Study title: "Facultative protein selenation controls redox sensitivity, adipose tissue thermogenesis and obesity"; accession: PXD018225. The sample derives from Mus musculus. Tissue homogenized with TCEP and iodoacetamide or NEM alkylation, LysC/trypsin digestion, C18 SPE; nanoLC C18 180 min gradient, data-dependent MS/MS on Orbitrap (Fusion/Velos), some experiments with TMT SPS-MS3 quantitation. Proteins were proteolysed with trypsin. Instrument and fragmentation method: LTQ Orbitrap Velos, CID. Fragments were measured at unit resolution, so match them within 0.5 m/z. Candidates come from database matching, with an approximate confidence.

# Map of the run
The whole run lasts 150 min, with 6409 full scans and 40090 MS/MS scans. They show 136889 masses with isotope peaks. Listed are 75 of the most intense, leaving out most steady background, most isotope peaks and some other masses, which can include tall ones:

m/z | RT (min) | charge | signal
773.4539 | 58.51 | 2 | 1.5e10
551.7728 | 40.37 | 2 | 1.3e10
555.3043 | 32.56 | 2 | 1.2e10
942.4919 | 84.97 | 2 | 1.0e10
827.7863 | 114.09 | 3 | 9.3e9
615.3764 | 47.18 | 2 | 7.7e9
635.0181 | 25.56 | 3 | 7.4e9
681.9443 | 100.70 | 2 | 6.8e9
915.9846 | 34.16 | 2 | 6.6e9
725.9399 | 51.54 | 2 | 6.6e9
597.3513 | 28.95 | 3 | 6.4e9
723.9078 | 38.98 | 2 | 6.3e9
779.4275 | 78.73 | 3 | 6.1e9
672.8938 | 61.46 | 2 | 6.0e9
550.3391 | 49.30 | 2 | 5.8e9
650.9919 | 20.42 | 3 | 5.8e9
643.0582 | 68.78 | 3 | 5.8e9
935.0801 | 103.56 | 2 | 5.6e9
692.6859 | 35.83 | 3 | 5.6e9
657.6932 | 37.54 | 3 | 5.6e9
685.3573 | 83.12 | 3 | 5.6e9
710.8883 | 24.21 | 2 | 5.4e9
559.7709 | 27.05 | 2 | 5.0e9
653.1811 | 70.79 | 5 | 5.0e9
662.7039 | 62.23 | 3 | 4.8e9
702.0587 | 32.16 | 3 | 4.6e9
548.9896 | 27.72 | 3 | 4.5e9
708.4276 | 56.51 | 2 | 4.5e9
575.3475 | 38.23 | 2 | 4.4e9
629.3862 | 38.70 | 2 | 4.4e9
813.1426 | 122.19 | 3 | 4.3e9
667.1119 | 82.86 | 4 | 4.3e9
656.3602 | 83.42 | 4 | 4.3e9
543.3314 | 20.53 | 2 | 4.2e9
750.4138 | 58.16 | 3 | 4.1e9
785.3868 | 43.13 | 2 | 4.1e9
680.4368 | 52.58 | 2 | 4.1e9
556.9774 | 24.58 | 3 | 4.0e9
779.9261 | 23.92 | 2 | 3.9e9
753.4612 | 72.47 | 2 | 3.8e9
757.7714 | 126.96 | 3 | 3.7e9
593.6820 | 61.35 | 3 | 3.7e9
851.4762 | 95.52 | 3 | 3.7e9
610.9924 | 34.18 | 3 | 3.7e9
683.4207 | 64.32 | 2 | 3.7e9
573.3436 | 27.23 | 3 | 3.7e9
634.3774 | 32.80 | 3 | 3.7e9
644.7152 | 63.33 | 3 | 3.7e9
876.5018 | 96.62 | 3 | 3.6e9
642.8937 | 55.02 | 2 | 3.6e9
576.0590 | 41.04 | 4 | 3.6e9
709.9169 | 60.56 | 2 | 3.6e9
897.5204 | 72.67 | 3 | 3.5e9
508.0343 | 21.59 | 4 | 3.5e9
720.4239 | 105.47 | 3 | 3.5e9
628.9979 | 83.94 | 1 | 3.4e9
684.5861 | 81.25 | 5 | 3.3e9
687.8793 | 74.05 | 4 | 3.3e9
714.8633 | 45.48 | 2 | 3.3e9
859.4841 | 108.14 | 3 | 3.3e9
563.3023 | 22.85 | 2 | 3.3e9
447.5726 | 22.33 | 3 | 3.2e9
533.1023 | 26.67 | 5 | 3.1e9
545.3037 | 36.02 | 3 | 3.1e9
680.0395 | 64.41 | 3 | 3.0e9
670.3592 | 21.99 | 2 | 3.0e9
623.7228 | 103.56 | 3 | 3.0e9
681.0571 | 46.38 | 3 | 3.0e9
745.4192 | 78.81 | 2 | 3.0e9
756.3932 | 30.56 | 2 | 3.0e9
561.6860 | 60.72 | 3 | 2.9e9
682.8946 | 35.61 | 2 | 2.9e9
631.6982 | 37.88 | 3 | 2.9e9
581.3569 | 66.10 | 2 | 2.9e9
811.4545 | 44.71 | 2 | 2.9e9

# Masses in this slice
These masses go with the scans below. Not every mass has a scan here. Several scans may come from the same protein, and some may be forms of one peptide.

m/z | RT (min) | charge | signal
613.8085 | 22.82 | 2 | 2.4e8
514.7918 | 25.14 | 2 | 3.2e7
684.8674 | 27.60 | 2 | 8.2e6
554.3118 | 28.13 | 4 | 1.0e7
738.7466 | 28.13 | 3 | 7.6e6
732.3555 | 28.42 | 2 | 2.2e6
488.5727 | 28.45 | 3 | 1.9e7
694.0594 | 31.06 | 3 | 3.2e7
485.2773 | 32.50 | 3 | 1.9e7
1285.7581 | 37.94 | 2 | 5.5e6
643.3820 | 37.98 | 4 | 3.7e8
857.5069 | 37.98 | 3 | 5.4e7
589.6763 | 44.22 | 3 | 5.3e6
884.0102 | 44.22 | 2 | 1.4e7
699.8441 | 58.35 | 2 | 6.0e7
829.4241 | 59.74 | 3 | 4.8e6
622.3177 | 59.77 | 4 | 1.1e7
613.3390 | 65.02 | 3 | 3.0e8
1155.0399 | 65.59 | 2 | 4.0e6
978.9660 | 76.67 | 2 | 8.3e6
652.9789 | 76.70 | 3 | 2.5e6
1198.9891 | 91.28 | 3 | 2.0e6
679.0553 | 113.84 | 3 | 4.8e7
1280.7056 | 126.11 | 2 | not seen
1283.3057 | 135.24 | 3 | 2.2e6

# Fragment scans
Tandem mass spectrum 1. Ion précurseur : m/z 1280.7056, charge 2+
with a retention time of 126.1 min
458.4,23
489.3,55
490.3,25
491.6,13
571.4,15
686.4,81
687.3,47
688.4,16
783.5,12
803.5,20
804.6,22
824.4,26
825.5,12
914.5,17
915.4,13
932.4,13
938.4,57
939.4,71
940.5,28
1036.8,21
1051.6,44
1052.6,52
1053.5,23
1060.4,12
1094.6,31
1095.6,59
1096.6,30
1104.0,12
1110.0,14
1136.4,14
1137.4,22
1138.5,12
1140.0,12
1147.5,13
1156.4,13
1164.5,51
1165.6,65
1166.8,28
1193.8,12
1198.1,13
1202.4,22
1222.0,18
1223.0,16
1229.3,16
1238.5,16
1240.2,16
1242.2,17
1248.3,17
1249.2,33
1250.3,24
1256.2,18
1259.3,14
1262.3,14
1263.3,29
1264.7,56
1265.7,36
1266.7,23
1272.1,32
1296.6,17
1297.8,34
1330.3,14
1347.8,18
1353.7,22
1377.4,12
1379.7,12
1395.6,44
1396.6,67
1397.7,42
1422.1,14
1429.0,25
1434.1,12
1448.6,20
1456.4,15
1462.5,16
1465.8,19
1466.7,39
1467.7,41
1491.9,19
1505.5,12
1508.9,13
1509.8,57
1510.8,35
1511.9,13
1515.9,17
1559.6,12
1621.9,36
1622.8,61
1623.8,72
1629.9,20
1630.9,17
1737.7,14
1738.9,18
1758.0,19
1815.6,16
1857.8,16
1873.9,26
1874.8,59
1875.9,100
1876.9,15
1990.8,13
Annotation: y(2) 489.3 | y(6) 803.5 | y(8) 1094.6 | y(10) 1264.7 | y(11) 1395.6 | y(12) 1508.9 | y(13) 1621.9 | y(15) 1873.9 | b(2) 458.4 | b(3) 571.4 | b(4) 686.4 | b(6) 938.4 | b(8) 1164.5 | b(11) 1465.8 | y(7)-NH3 914.5 | b(13)-H2O 1738.9 | y(17)++ or b(7) 1051.6 | precursor-NH3++ 1272.1 | b(4) iso1 687.3 | y(10) iso1 1265.7
Proposed peptide: (+229.16)-IDLDHDLIMGIYQGAADLK(+229.16) picked at isotope +1
Probability: 0.70
Other candidates: (+229.16)-IDLDHDLIMGIYQ(+0.98)GAADLK(+229.16) (0.25)

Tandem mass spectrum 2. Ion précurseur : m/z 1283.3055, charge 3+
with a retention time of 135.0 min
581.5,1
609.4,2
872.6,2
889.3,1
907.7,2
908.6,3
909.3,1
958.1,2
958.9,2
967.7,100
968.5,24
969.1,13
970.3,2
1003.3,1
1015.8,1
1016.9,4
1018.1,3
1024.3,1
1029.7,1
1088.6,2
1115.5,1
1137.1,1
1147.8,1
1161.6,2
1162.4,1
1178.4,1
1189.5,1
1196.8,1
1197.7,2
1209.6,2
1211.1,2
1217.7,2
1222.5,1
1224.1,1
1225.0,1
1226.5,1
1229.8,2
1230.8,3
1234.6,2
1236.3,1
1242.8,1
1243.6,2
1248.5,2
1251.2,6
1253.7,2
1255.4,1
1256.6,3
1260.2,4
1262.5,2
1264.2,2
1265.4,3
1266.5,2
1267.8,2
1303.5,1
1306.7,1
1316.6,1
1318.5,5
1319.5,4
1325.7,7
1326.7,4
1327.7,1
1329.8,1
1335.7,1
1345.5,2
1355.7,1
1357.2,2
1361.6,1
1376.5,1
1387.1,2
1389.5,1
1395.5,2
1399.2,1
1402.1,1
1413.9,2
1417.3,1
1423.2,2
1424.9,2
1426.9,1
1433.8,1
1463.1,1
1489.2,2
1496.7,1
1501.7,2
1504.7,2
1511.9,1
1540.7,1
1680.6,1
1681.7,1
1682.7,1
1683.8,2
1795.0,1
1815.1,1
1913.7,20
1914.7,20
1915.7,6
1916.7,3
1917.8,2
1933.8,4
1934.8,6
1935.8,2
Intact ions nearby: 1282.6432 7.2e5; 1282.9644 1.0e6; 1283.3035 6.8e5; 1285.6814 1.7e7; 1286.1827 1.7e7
Annotation: y(11) 1325.7 | y(12) 1424.9 | y(16) 1933.8 | y(16)++ 967.7 | y(17)++ 1016.9 | y(22)++ 1265.4 | y(27)++ 1501.7 | b(11) 1318.5 | b(17) 1913.7 | a(10) 1161.6 | b(11) iso1 1319.5 | y(11) iso1 1326.7 | b(17) iso1 1914.7 | y(16) iso1 1934.8
Proposed peptide: (+229.16)-DEQDGASADAEPWAAAVPPEWVPIIQQDIQSQR picked at isotope +1
Probability: 0.90
Other candidates: -

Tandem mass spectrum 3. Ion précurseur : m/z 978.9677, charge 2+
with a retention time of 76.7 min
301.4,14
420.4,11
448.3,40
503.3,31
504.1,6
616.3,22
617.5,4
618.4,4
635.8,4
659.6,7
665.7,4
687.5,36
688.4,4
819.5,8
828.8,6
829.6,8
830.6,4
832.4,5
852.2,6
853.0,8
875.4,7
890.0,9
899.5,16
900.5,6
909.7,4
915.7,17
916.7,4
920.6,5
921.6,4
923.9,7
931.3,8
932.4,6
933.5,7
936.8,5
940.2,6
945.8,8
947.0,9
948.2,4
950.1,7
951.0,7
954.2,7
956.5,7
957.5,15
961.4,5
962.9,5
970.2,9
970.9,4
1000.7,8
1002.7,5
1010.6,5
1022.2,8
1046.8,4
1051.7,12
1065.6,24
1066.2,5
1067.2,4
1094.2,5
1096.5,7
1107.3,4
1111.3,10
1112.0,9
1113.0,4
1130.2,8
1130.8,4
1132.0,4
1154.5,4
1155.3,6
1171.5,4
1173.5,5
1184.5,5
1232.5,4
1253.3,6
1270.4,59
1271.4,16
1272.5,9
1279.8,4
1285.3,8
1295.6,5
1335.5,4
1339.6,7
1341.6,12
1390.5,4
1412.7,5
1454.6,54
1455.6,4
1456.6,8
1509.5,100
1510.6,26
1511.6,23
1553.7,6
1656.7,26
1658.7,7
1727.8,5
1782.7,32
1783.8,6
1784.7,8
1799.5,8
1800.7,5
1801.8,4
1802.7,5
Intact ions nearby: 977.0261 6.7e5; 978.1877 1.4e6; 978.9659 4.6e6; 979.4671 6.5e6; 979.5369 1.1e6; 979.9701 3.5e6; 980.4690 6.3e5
Annotation: y(4) 503.3 | y(8) 1173.5 | y(9) 1270.4 | y(9)++ 635.8 | y(10) 1341.6 | y(11) 1412.7 | y(12) 1509.5 | y(13) 1656.7 | y(13)++ 828.8 | b(1) 301.4 | b(2) 448.3 | b(4) 616.3 | b(5) 687.5 | b(9) 1339.6 | b(10) 1454.6 | b(11) 1553.7 | b(13) 1782.7 | y(8)-H2O 1155.3 | a(2) 420.4 | precursor-H2O++ 970.2 | y(4) iso1 504.1 | b(4) iso1 617.5 | b(5) iso1 688.4 | y(9) iso1 1271.4 | b(10) iso1 1455.6 | y(12) iso1 1510.6 | b(13) iso1 1783.8
Proposed peptide: (+229.16)-AFPAAPC(+125.05)C(+125.05)VDVNDR
Probability: 0.99
Other candidates: -

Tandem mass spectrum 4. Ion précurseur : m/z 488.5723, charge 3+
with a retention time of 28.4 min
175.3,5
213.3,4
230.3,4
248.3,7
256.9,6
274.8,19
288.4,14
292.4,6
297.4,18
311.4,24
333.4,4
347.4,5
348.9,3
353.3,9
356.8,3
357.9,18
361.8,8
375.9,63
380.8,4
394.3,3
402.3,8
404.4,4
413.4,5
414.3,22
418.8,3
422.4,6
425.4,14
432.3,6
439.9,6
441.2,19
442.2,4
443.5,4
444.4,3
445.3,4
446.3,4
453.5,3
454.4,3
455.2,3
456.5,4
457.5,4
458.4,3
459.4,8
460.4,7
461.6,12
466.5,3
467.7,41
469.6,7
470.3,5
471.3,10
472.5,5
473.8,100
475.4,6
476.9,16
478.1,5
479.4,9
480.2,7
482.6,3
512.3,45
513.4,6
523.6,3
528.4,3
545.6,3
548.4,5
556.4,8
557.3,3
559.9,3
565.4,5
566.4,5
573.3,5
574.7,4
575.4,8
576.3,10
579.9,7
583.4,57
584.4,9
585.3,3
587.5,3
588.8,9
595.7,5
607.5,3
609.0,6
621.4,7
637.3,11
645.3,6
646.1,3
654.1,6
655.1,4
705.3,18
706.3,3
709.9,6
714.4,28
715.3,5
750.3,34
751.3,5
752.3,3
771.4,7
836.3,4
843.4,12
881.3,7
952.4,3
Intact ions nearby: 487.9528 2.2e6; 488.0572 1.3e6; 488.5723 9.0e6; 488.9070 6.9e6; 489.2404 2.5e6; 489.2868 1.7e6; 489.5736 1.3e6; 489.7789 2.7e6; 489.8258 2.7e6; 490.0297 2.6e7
Annotation: y(3) 425.4 | y(4) 512.3 | y(5) 583.4 | y(6) 714.4 | y(6)++ 357.9 | y(7) 843.4 | b(2) 621.4 | b(2)++ 311.4 | b(3) 750.3 | b(3)++ 375.9 | b(4) 881.3 | b(4)++ 441.2 | b(5) 952.4 | b(5)++ 476.9 | b(7)++ 588.8 | b(5)-H2O++ 467.7 | y(4) iso1 513.4 | y(5) iso1 584.4 | y(6) iso1 715.3 | b(3) iso1 751.3
Proposed peptide: (+229.16)-C(+125.05)YEMASHLR
Probability: 0.99
Other candidates: -

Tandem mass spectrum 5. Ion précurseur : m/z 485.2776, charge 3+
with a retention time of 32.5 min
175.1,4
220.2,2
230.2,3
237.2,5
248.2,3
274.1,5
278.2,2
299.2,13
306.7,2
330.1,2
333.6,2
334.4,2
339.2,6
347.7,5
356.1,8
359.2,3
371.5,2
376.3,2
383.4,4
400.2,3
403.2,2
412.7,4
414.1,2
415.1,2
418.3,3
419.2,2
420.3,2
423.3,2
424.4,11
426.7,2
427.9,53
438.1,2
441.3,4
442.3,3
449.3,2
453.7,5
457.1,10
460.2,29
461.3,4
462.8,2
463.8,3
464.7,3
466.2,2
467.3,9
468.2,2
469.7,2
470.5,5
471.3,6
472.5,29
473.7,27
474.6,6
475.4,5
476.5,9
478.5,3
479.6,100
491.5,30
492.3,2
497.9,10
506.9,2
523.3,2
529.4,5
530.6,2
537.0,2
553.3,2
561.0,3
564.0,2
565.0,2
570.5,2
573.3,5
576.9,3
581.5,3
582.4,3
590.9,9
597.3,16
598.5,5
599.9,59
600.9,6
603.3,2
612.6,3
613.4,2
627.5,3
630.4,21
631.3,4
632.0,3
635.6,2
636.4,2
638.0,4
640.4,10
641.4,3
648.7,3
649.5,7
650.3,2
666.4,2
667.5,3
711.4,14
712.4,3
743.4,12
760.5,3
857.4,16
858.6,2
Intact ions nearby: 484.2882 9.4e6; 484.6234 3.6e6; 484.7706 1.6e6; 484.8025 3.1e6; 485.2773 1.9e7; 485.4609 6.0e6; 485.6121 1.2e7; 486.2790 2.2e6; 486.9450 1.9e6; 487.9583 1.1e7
Annotation: y(1) 175.1 | y(2) 274.1 | y(3) 460.2 | y(4) 597.3 | y(4)++ 299.2 | y(5) 711.4 | y(6)++ 412.7 | y(7)++ 441.3 | b(1) 359.2 | b(3) 573.3 | b(4) 630.4 | b(5) 743.4 | b(6) 857.4 | b(7)++ 497.9 | b(8)++ 590.9 | b(9)++ 640.4 | precursor-H2O+++ 479.6 | y(3) iso1 461.3 | y(4) iso1 598.5 | y(5) iso1 712.4 | b(6) iso1 858.6
Proposed peptide: (+229.16)-ELTGLNHWVR
Probability: 0.99
Other candidates: -

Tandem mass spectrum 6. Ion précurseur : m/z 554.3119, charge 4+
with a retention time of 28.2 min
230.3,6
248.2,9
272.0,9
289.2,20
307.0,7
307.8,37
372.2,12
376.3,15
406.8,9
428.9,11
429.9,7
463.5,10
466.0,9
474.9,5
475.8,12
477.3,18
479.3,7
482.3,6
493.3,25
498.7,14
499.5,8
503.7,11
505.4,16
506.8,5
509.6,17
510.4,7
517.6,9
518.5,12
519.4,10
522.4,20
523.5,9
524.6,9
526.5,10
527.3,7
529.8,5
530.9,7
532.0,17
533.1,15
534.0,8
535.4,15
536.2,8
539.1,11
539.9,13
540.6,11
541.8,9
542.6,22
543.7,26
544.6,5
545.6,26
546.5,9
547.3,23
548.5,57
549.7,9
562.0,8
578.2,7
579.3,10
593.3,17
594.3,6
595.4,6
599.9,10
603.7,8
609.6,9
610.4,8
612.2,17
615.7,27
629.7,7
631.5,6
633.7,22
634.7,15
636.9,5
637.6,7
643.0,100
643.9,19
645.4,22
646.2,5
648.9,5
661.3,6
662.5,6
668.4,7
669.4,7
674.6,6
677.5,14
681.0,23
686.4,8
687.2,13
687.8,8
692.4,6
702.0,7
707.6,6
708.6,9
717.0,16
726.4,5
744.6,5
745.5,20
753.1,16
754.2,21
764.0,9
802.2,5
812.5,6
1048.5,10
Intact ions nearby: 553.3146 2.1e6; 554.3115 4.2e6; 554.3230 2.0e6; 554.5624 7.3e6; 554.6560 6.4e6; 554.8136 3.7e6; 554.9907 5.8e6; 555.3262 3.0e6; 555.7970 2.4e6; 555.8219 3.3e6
Annotation: y(2) 289.2 | y(5) 532.0 | y(6) 661.3 | y(9)++ 530.9 | y(11)++ 609.6 | y(12)++ 645.4 | y(14)++ 745.5 | b(3) 612.2 | b(5) 812.5 | b(7)++ 498.7 | b(16)+++ 643.0 | y(2)-NH3 272.0 | b(2)-NH3 482.3 | b(5)++ or y(11)+++ 406.8
Proposed peptide: (+229.16)-RILISLATGNREEGGENR
Probability: 0.99
Other candidates: -

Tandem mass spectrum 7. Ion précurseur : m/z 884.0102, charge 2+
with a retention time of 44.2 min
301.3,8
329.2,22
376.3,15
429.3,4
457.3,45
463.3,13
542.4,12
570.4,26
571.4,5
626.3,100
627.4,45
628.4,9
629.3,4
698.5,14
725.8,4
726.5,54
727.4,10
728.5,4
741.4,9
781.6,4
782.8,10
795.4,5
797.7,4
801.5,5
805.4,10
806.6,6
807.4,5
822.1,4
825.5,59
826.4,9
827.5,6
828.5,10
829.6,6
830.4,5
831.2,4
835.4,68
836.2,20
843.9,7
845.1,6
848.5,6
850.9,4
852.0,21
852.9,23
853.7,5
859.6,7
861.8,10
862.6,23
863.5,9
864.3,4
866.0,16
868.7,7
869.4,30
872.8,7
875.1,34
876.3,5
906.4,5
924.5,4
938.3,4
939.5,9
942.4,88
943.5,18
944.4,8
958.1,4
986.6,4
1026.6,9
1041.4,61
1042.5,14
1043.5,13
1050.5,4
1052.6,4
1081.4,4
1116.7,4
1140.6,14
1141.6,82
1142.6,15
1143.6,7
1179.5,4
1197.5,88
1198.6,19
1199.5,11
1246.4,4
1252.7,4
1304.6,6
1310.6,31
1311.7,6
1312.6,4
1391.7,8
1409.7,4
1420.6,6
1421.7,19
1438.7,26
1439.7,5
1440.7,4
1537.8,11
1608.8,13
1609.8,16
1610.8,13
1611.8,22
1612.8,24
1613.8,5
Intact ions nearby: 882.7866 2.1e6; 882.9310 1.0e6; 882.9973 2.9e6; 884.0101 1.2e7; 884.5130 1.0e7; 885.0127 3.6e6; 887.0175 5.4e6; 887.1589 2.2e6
Annotation: y(1) 376.3 | y(2) 463.3 | y(3) 626.3 | y(4) 741.4 | y(5) 828.5 | y(7) 942.4 | y(8) 1041.4 | y(9) 1140.6 | y(10) 1197.5 | y(11) 1310.6 | y(12) 1438.7 | b(1) 329.2 | b(2) 457.3 | b(3) 570.4 | b(5) 726.5 | b(6) 825.5 | b(8) 939.5 | b(9) 1026.6 | b(10) 1141.6 | b(11) 1304.6 | b(12) 1391.7 | y(7)-H2O 924.5 | y(10)-H2O 1179.5 | y(12)-NH3 1421.7 | a(1) 301.3 | a(2) 429.3 | a(3) 542.4 | a(5) 698.5 | precursor-H2O++ 875.1 | b(3) iso1 571.4 | b(5) iso1 727.4 | b(6) iso1 826.4 | y(5) iso1 829.6 | y(7) iso1 943.5 | y(8) iso1 1042.5 | b(10) iso1 1142.6 | y(10) iso1 1198.6 | y(11) iso1 1311.7 | y(12) iso1 1439.7
Proposed peptide: (+229.16)-VQIGVVGGSDYSK(+229.16)
Probability: 0.99
Other candidates: -

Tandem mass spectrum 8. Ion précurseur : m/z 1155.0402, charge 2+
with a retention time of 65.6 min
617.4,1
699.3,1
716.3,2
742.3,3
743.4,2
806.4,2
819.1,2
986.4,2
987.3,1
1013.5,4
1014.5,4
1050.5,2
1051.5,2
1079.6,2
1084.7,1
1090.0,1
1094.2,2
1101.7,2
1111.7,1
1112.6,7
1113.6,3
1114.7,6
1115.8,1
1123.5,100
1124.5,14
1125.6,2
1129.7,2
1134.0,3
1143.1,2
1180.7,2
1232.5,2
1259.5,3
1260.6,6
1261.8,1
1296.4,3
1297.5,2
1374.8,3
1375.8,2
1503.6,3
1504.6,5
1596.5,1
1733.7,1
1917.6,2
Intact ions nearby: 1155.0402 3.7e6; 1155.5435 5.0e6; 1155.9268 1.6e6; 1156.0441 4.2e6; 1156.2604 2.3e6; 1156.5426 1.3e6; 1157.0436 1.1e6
Annotation: y(9) 1013.5 | y(11) 1259.5 | y(12) 1374.8 | y(13) 1503.6 | b(5) 806.4 | b(7) 1050.5 | b(9) 1296.4 | b(9) iso1 1297.5 | y(12) iso1 1375.8
Proposed peptide: (+229.16)-VTM(+15.99)NDEDMDTYVFAVGTR
Probability: 0.60
Other candidates: -

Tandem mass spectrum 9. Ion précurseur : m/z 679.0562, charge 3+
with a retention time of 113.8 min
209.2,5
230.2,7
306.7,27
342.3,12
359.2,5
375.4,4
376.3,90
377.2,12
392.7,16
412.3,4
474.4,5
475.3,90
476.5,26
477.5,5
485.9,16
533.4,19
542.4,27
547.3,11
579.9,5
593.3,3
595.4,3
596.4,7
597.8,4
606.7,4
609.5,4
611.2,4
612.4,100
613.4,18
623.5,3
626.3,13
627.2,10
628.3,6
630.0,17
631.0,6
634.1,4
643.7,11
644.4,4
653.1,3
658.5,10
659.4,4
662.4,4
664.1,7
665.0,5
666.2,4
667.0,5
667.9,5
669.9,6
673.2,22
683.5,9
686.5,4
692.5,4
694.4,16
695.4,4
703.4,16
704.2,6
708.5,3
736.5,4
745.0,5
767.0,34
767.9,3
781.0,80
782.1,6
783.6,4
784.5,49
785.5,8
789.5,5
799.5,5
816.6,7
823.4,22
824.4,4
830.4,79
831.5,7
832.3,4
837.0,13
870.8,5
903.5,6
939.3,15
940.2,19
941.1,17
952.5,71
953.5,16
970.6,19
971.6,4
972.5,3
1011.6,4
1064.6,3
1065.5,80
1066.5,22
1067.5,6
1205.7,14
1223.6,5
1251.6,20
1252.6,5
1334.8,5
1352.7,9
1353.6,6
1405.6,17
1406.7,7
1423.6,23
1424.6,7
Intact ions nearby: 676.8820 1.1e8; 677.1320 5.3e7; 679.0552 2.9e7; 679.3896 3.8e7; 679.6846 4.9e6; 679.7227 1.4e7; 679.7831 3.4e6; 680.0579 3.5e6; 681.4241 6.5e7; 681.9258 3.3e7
Annotation: y(1) 376.3 | y(2) 475.3 | y(3) 612.4 | y(3)++ 306.7 | y(4) 683.5 | y(4)++ 342.3 | y(5) 784.5 | y(5)++ 392.7 | y(6) 970.6 | y(6)++ 485.9 | y(7)++ 542.4 | y(10)++ 745.0 | b(3) 547.3 | b(4) 694.4 | b(5) 823.4 | b(6) 952.5 | b(7) 1065.5 | b(8) 1251.6 | b(8)++ 626.3 | b(9) 1352.7 | b(10) 1423.6 | b(11)++ 781.0 | y(1)-NH3 359.2 | b(10)-H2O++ 703.4 | b(7)++ or y(7)-H2O++ 533.4 | b(12)++ or y(12)++ 830.4 | precursor-H2O+++ 673.2 | y(2) iso1 476.5 | y(3) iso1 613.4 | b(4) iso1 695.4 | y(5) iso1 785.5 | b(5) iso1 824.4 | b(6) iso1 953.5 | y(6) iso1 971.6 | b(7) iso1 1066.5 | b(8) iso1 1252.6 | b(9) iso1 1353.6 | b(10) iso1 1424.6
Proposed peptide: (+229.16)-FGLFEELWTAHVK(+229.16)
Probability: 0.99
Other candidates: -

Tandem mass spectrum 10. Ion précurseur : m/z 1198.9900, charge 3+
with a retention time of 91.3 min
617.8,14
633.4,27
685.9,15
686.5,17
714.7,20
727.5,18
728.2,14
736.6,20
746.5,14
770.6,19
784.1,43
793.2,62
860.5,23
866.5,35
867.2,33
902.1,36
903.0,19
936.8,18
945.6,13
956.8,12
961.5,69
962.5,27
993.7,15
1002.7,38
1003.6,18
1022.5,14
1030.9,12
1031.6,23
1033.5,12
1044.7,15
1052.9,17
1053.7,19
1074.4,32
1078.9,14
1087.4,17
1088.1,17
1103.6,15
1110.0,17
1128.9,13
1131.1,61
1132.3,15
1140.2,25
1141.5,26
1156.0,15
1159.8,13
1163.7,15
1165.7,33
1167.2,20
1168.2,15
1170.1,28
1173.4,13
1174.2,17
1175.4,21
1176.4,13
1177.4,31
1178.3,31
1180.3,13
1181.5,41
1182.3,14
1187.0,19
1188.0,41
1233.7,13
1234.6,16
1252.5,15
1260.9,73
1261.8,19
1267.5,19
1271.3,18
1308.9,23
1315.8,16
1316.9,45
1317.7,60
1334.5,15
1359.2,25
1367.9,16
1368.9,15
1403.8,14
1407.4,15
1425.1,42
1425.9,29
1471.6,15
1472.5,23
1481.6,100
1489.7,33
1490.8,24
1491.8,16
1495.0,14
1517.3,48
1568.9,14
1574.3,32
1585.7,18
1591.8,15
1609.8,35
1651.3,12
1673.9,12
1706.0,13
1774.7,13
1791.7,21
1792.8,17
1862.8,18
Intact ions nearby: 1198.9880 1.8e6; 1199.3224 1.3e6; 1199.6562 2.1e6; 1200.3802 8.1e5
Annotation: y(6) 633.4 | y(7) 746.5 | y(8) 860.5 | y(9) 961.5 | y(10) 1074.4 | y(13) 1403.8 | y(15) 1591.8 | y(16) 1706.0 | y(22)++ 1181.5 | b(7) 1233.7 | b(9)++ 736.6 | b(10)++ 793.2 | b(11)++ 866.5 | b(12)++ 902.1 | b(14)++ 1002.7 | b(17)++ 1140.2 | b(22)++ 1425.1 | b(23)++ 1481.6 | b(24)++ 1517.3 | b(25)++ 1574.3 | b(26)++ 1609.8 | b(17)-H2O++ 1131.1 | b(4)-NH3 or b(13)++ 945.6 | y(12) or y(25)++ 1316.9
Proposed peptide: (+229.16)-LDK(+229.16)FAAEHTIFASNTSSLQ(+0.98)ITNIANATTR
Probability: 0.45
Other candidates: (+229.16)-LDK(+229.16)FAAEHTIFASNTSSLQITNIANATTR picked at isotope +1 (0.20); (+229.16)-LDK(+229.16)FAAEHTIFASN(+0.98)TSSLQITNIANATTR (0.15)

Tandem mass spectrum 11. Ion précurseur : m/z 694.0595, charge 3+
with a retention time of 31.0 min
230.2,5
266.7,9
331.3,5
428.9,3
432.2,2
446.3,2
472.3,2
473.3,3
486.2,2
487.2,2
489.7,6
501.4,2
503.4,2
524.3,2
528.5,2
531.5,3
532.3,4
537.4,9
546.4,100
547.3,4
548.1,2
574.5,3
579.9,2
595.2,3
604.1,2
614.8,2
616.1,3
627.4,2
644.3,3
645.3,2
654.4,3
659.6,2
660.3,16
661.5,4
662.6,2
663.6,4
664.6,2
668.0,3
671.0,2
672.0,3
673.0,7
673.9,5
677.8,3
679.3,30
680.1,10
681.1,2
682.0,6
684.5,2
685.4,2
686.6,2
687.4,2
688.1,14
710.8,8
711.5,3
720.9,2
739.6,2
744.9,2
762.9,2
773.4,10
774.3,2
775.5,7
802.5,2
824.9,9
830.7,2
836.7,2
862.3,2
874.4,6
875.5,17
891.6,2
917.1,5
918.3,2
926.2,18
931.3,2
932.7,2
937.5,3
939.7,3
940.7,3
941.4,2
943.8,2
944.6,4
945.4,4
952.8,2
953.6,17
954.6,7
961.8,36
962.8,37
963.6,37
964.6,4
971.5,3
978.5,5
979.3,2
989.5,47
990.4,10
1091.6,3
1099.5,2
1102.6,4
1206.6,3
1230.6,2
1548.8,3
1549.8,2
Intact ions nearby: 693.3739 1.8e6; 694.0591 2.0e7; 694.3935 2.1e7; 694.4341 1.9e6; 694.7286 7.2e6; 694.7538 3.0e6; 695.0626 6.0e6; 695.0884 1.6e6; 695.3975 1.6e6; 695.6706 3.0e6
Annotation: y(2) 532.3 | y(2)++ 266.7 | y(6) 978.5 | y(6)++ 489.7 | y(7) 1091.6 | y(7)++ 546.4 | y(8) 1206.6 | y(9)++ 654.4 | y(12)++ 824.9 | y(13)++ 875.5 | b(2) 432.2 | b(4) 660.3 | b(5) 773.4 | b(7) 989.5 | b(8) 1102.6 | b(12) 1548.8 | b(13)++ 953.6 | y(7)-H2O++ 537.4 | b(7)-H2O 971.5 | b(7)-H2O++ 486.2 | y(10)++ or b(11)++ 710.8 | precursor-H2O+++ 688.1 | b(5) iso1 774.3 | y(6) iso1 979.3 | b(7) iso1 990.4
Proposed peptide: (+229.16)-TTVEITDISTEEK(+229.16)R
Probability: 0.99
Other candidates: -

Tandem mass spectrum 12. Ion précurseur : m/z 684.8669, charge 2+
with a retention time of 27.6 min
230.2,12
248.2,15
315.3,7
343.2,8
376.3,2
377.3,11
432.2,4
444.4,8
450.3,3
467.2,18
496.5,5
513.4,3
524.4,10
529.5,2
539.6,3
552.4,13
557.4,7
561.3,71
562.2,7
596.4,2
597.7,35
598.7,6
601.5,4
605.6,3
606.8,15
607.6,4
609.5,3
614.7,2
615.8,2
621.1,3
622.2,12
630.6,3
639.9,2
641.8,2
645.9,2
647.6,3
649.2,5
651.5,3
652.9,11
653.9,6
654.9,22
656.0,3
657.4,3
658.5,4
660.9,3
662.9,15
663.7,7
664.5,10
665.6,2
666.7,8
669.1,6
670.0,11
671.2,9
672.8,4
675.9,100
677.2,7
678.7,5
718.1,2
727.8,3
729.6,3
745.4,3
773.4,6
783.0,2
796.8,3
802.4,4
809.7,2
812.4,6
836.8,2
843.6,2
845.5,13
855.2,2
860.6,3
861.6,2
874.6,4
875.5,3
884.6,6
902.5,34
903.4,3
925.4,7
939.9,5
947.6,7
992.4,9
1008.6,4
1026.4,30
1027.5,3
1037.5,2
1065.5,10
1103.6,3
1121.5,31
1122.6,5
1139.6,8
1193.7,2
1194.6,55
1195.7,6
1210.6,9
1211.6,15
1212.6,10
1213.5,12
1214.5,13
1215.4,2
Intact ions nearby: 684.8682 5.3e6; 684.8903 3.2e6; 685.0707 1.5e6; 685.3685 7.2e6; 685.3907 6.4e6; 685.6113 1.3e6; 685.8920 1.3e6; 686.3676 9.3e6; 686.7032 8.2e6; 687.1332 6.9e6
Annotation: y(3) 467.2 | y(6) 812.4 | y(7) 925.4 | y(8) 1026.4 | b(1) 343.2 | b(2) 444.4 | b(3) 557.4 | b(5) 773.4 | b(6) 902.5 | b(7) 1065.5 | b(8) 1194.6 | b(6)-H2O 884.6 | a(1) 315.3 | a(4) 658.5 | precursor-H2O++ 675.9 | b(6) iso1 903.4 | y(8) iso1 1027.5 | b(8) iso1 1195.7
Proposed peptide: (+229.16)-ITLESEYER
Probability: 0.99
Other candidates: -

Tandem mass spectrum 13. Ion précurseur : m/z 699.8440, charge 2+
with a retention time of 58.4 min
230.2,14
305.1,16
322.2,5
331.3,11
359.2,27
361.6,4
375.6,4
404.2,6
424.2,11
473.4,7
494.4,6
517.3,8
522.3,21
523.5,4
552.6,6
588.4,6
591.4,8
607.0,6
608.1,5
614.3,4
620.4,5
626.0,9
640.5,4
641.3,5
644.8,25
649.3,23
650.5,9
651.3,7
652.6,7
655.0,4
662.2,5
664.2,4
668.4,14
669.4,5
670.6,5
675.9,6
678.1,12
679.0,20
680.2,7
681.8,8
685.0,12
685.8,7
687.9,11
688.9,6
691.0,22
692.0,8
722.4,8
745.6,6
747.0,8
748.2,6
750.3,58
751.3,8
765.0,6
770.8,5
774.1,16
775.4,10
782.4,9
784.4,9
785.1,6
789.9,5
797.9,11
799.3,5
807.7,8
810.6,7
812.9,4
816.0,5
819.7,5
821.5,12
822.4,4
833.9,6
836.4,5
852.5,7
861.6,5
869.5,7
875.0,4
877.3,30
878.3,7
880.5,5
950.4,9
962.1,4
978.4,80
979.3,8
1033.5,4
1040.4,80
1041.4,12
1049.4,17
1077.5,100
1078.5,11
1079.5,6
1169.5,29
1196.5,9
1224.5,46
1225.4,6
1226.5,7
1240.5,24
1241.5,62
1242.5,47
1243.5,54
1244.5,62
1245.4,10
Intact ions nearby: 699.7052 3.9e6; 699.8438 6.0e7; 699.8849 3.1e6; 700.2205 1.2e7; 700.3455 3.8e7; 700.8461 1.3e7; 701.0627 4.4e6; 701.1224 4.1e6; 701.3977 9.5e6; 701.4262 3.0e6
Annotation: y(2) 322.2 | y(5) 649.3 | y(6) 877.3 | y(7) 1040.4 | b(1) 359.2 | b(2) 522.3 | b(3) 750.3 | b(5) 978.4 | b(6) 1077.5 | b(7) 1224.5 | y(2)-NH3 305.1 | y(3)-NH3 404.2 | a(1) 331.3 | a(3) 722.4 | a(5) 950.4 | a(7) 1196.5 | precursor-H2O++ 691.0 | y(5) iso1 650.5 | b(3) iso1 751.3 | y(6) iso1 878.3 | b(5) iso1 979.3 | y(7) iso1 1041.4 | b(6) iso1 1078.5 | b(7) iso1 1225.4
Proposed peptide: (+229.16)-EYC(+125.05)PMVFR
Probability: 0.99
Other candidates: -

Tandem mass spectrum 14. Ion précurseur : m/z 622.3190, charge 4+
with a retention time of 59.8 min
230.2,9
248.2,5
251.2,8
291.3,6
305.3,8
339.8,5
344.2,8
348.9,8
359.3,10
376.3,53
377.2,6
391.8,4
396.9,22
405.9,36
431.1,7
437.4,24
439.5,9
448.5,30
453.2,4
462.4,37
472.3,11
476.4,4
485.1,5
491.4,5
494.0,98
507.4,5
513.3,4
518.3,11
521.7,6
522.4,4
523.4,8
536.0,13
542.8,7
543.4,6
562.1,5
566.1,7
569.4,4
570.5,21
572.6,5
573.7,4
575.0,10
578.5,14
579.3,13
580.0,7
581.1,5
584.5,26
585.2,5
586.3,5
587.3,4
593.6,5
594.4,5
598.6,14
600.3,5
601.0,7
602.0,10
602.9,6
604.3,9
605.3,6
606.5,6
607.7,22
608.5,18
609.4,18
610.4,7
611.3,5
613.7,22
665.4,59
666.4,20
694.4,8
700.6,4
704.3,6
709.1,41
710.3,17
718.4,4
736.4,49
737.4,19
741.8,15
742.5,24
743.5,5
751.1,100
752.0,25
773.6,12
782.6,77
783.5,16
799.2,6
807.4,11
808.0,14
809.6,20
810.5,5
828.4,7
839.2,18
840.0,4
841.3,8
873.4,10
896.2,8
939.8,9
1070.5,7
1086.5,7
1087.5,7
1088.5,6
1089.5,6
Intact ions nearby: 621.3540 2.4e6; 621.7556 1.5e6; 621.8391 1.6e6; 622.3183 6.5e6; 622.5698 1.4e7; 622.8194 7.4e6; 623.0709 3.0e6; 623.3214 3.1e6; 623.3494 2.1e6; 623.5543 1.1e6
Annotation: y(4) 518.3 | y(6) 736.4 | y(7) 873.4 | y(7)++ 437.4 | y(8)++ 494.0 | y(12)++ 709.1 | y(13)++ 782.6 | y(14)++ 839.2 | y(15)++ 896.2 | y(16)++ 939.8 | b(1) 359.3 | b(2) 472.3 | b(4)++ 348.9 | b(5)++ 405.9 | b(6)++ 462.4 | b(7) 1070.5 | b(7)++ 536.0 | b(11)++ 751.1 | b(12)++ 807.4 | b(13)+++ 584.5 | y(6)-H2O 718.4 | y(13)-H2O++ 773.6 | y(5) or y(11)++ 665.4 | y(6) iso1 737.4
Proposed peptide: (+229.16)-EIHSNIFSPMDIHAFSQQR
Probability: 0.99
Other candidates: -

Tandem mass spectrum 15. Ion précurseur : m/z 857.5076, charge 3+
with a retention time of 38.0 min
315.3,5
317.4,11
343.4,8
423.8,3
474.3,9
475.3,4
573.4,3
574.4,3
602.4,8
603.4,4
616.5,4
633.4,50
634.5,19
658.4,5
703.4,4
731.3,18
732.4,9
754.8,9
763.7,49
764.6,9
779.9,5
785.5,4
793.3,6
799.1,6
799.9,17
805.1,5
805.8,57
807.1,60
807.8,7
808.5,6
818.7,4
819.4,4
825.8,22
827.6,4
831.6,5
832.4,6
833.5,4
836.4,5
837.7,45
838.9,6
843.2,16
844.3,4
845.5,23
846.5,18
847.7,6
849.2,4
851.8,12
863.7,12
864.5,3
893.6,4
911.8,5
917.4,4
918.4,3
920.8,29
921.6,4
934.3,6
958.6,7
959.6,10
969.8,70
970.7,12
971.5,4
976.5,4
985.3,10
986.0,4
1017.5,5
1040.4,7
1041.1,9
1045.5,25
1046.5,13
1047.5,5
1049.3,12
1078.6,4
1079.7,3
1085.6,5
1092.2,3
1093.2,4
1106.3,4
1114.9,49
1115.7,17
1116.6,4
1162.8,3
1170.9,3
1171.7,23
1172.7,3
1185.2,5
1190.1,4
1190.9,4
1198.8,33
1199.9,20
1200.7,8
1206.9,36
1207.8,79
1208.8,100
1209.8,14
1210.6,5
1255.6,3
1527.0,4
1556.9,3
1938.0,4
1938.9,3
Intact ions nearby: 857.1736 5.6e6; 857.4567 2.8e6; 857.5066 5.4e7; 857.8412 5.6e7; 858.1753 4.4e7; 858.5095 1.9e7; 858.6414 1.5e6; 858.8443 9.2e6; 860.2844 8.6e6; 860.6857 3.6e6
Annotation: y(3) 633.4 | y(3)++ 317.4 | y(5) 845.5 | y(6) 958.6 | y(7)++ 658.4 | y(9)++ 763.7 | y(12)++ 920.8 | y(13)++ 985.3 | y(14)++ 1049.3 | y(15)++ 1114.9 | b(1) 343.4 | b(2) 474.3 | b(3) 602.4 | b(4) 731.3 | b(6) 917.4 | b(7) 1045.5 | b(9) 1255.6 | b(10)++ 807.1 | b(11)++ 863.7 | b(13) 1938.0 | b(13)++ 969.8 | b(15)++ 1198.8 | a(1) 315.3 | a(3) 574.4 | y(9)-H2O++ or y(9)-NH3++ 754.8 | precursor-H2O+++ 851.8 | b(2) iso1 475.3 | b(3) iso1 603.4 | y(3) iso1 634.5 | b(4) iso1 732.4 | b(7) iso1 1046.5 | b(13) iso1 1938.9
Proposed peptide: (+229.16)-IMQEEGQPLK(+229.16)LPDTK(+229.16)R
Probability: 0.99
Other candidates: -

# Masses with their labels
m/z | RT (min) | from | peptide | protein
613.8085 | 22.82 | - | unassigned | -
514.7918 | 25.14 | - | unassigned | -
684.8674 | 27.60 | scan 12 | (+229.16)-ITLESEYER | a variant or close relative of S2bpcox16
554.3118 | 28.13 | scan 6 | (+229.16)-RILISLATGNREEGGENR | Anxa6
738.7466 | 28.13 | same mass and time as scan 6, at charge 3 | (+229.16)-RILISLATGNREEGGENR | Anxa6
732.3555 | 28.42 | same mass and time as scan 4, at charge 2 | (+229.16)-C(+125.05)YEMASHLR | Pfn1
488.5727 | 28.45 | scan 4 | (+229.16)-C(+125.05)YEMASHLR | Pfn1
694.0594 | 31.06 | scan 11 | (+229.16)-TTVEITDISTEEK(+229.16)R | Gvin1
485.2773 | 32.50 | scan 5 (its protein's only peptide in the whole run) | (+229.16)-ELTGLNHWVR | Traf7 (rests on one peptide)
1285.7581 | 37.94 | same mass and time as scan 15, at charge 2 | (+229.16)-IMQEEGQPLK(+229.16)LPDTK(+229.16)R | Ccdc47
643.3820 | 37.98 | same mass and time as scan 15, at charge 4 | (+229.16)-IMQEEGQPLK(+229.16)LPDTK(+229.16)R | Ccdc47
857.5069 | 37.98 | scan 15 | (+229.16)-IMQEEGQPLK(+229.16)LPDTK(+229.16)R | Ccdc47
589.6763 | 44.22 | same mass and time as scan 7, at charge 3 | (+229.16)-VQIGVVGGSDYSK(+229.16) | Pmm1
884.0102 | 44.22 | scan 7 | (+229.16)-VQIGVVGGSDYSK(+229.16) | Pmm1
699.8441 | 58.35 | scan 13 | (+229.16)-EYC(+125.05)PMVFR | Pip4k2a (or a close relative)
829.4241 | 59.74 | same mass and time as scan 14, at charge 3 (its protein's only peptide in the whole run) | (+229.16)-EIHSNIFSPMDIHAFSQQR | Lrp6 (rests on one peptide)
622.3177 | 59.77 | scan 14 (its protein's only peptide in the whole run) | (+229.16)-EIHSNIFSPMDIHAFSQQR | Lrp6 (rests on one peptide)
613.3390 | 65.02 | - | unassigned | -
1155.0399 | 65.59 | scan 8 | (+229.16)-VTM(+15.99)NDEDMDTYVFAVGTR (uncertain) | Ccdc47, if the peptide is right
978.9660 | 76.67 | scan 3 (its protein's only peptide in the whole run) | (+229.16)-AFPAAPC(+125.05)C(+125.05)VDVNDR | Mcm3ap (rests on one peptide)
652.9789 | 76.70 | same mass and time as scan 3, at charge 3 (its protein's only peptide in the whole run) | (+229.16)-AFPAAPC(+125.05)C(+125.05)VDVNDR | Mcm3ap (rests on one peptide)
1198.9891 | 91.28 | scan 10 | (+229.16)-LDK(+229.16)FAAEHTIFASNTSSLQ(+0.98)ITNIANATTR (uncertain) | Hadh
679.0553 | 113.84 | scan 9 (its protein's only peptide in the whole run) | (+229.16)-FGLFEELWTAHVK(+229.16) | Tars2 (rests on one peptide)
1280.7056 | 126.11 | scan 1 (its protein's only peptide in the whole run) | (+229.16)-IDLDHDLIMGIYQGAADLK(+229.16) picked at isotope +1 (uncertain) | Trim25 (rests on one peptide)
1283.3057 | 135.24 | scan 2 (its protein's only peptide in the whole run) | (+229.16)-DEQDGASADAEPWAAAVPPEWVPIIQQDIQSQR picked at isotope +1 | Bag6 (rests on one peptide)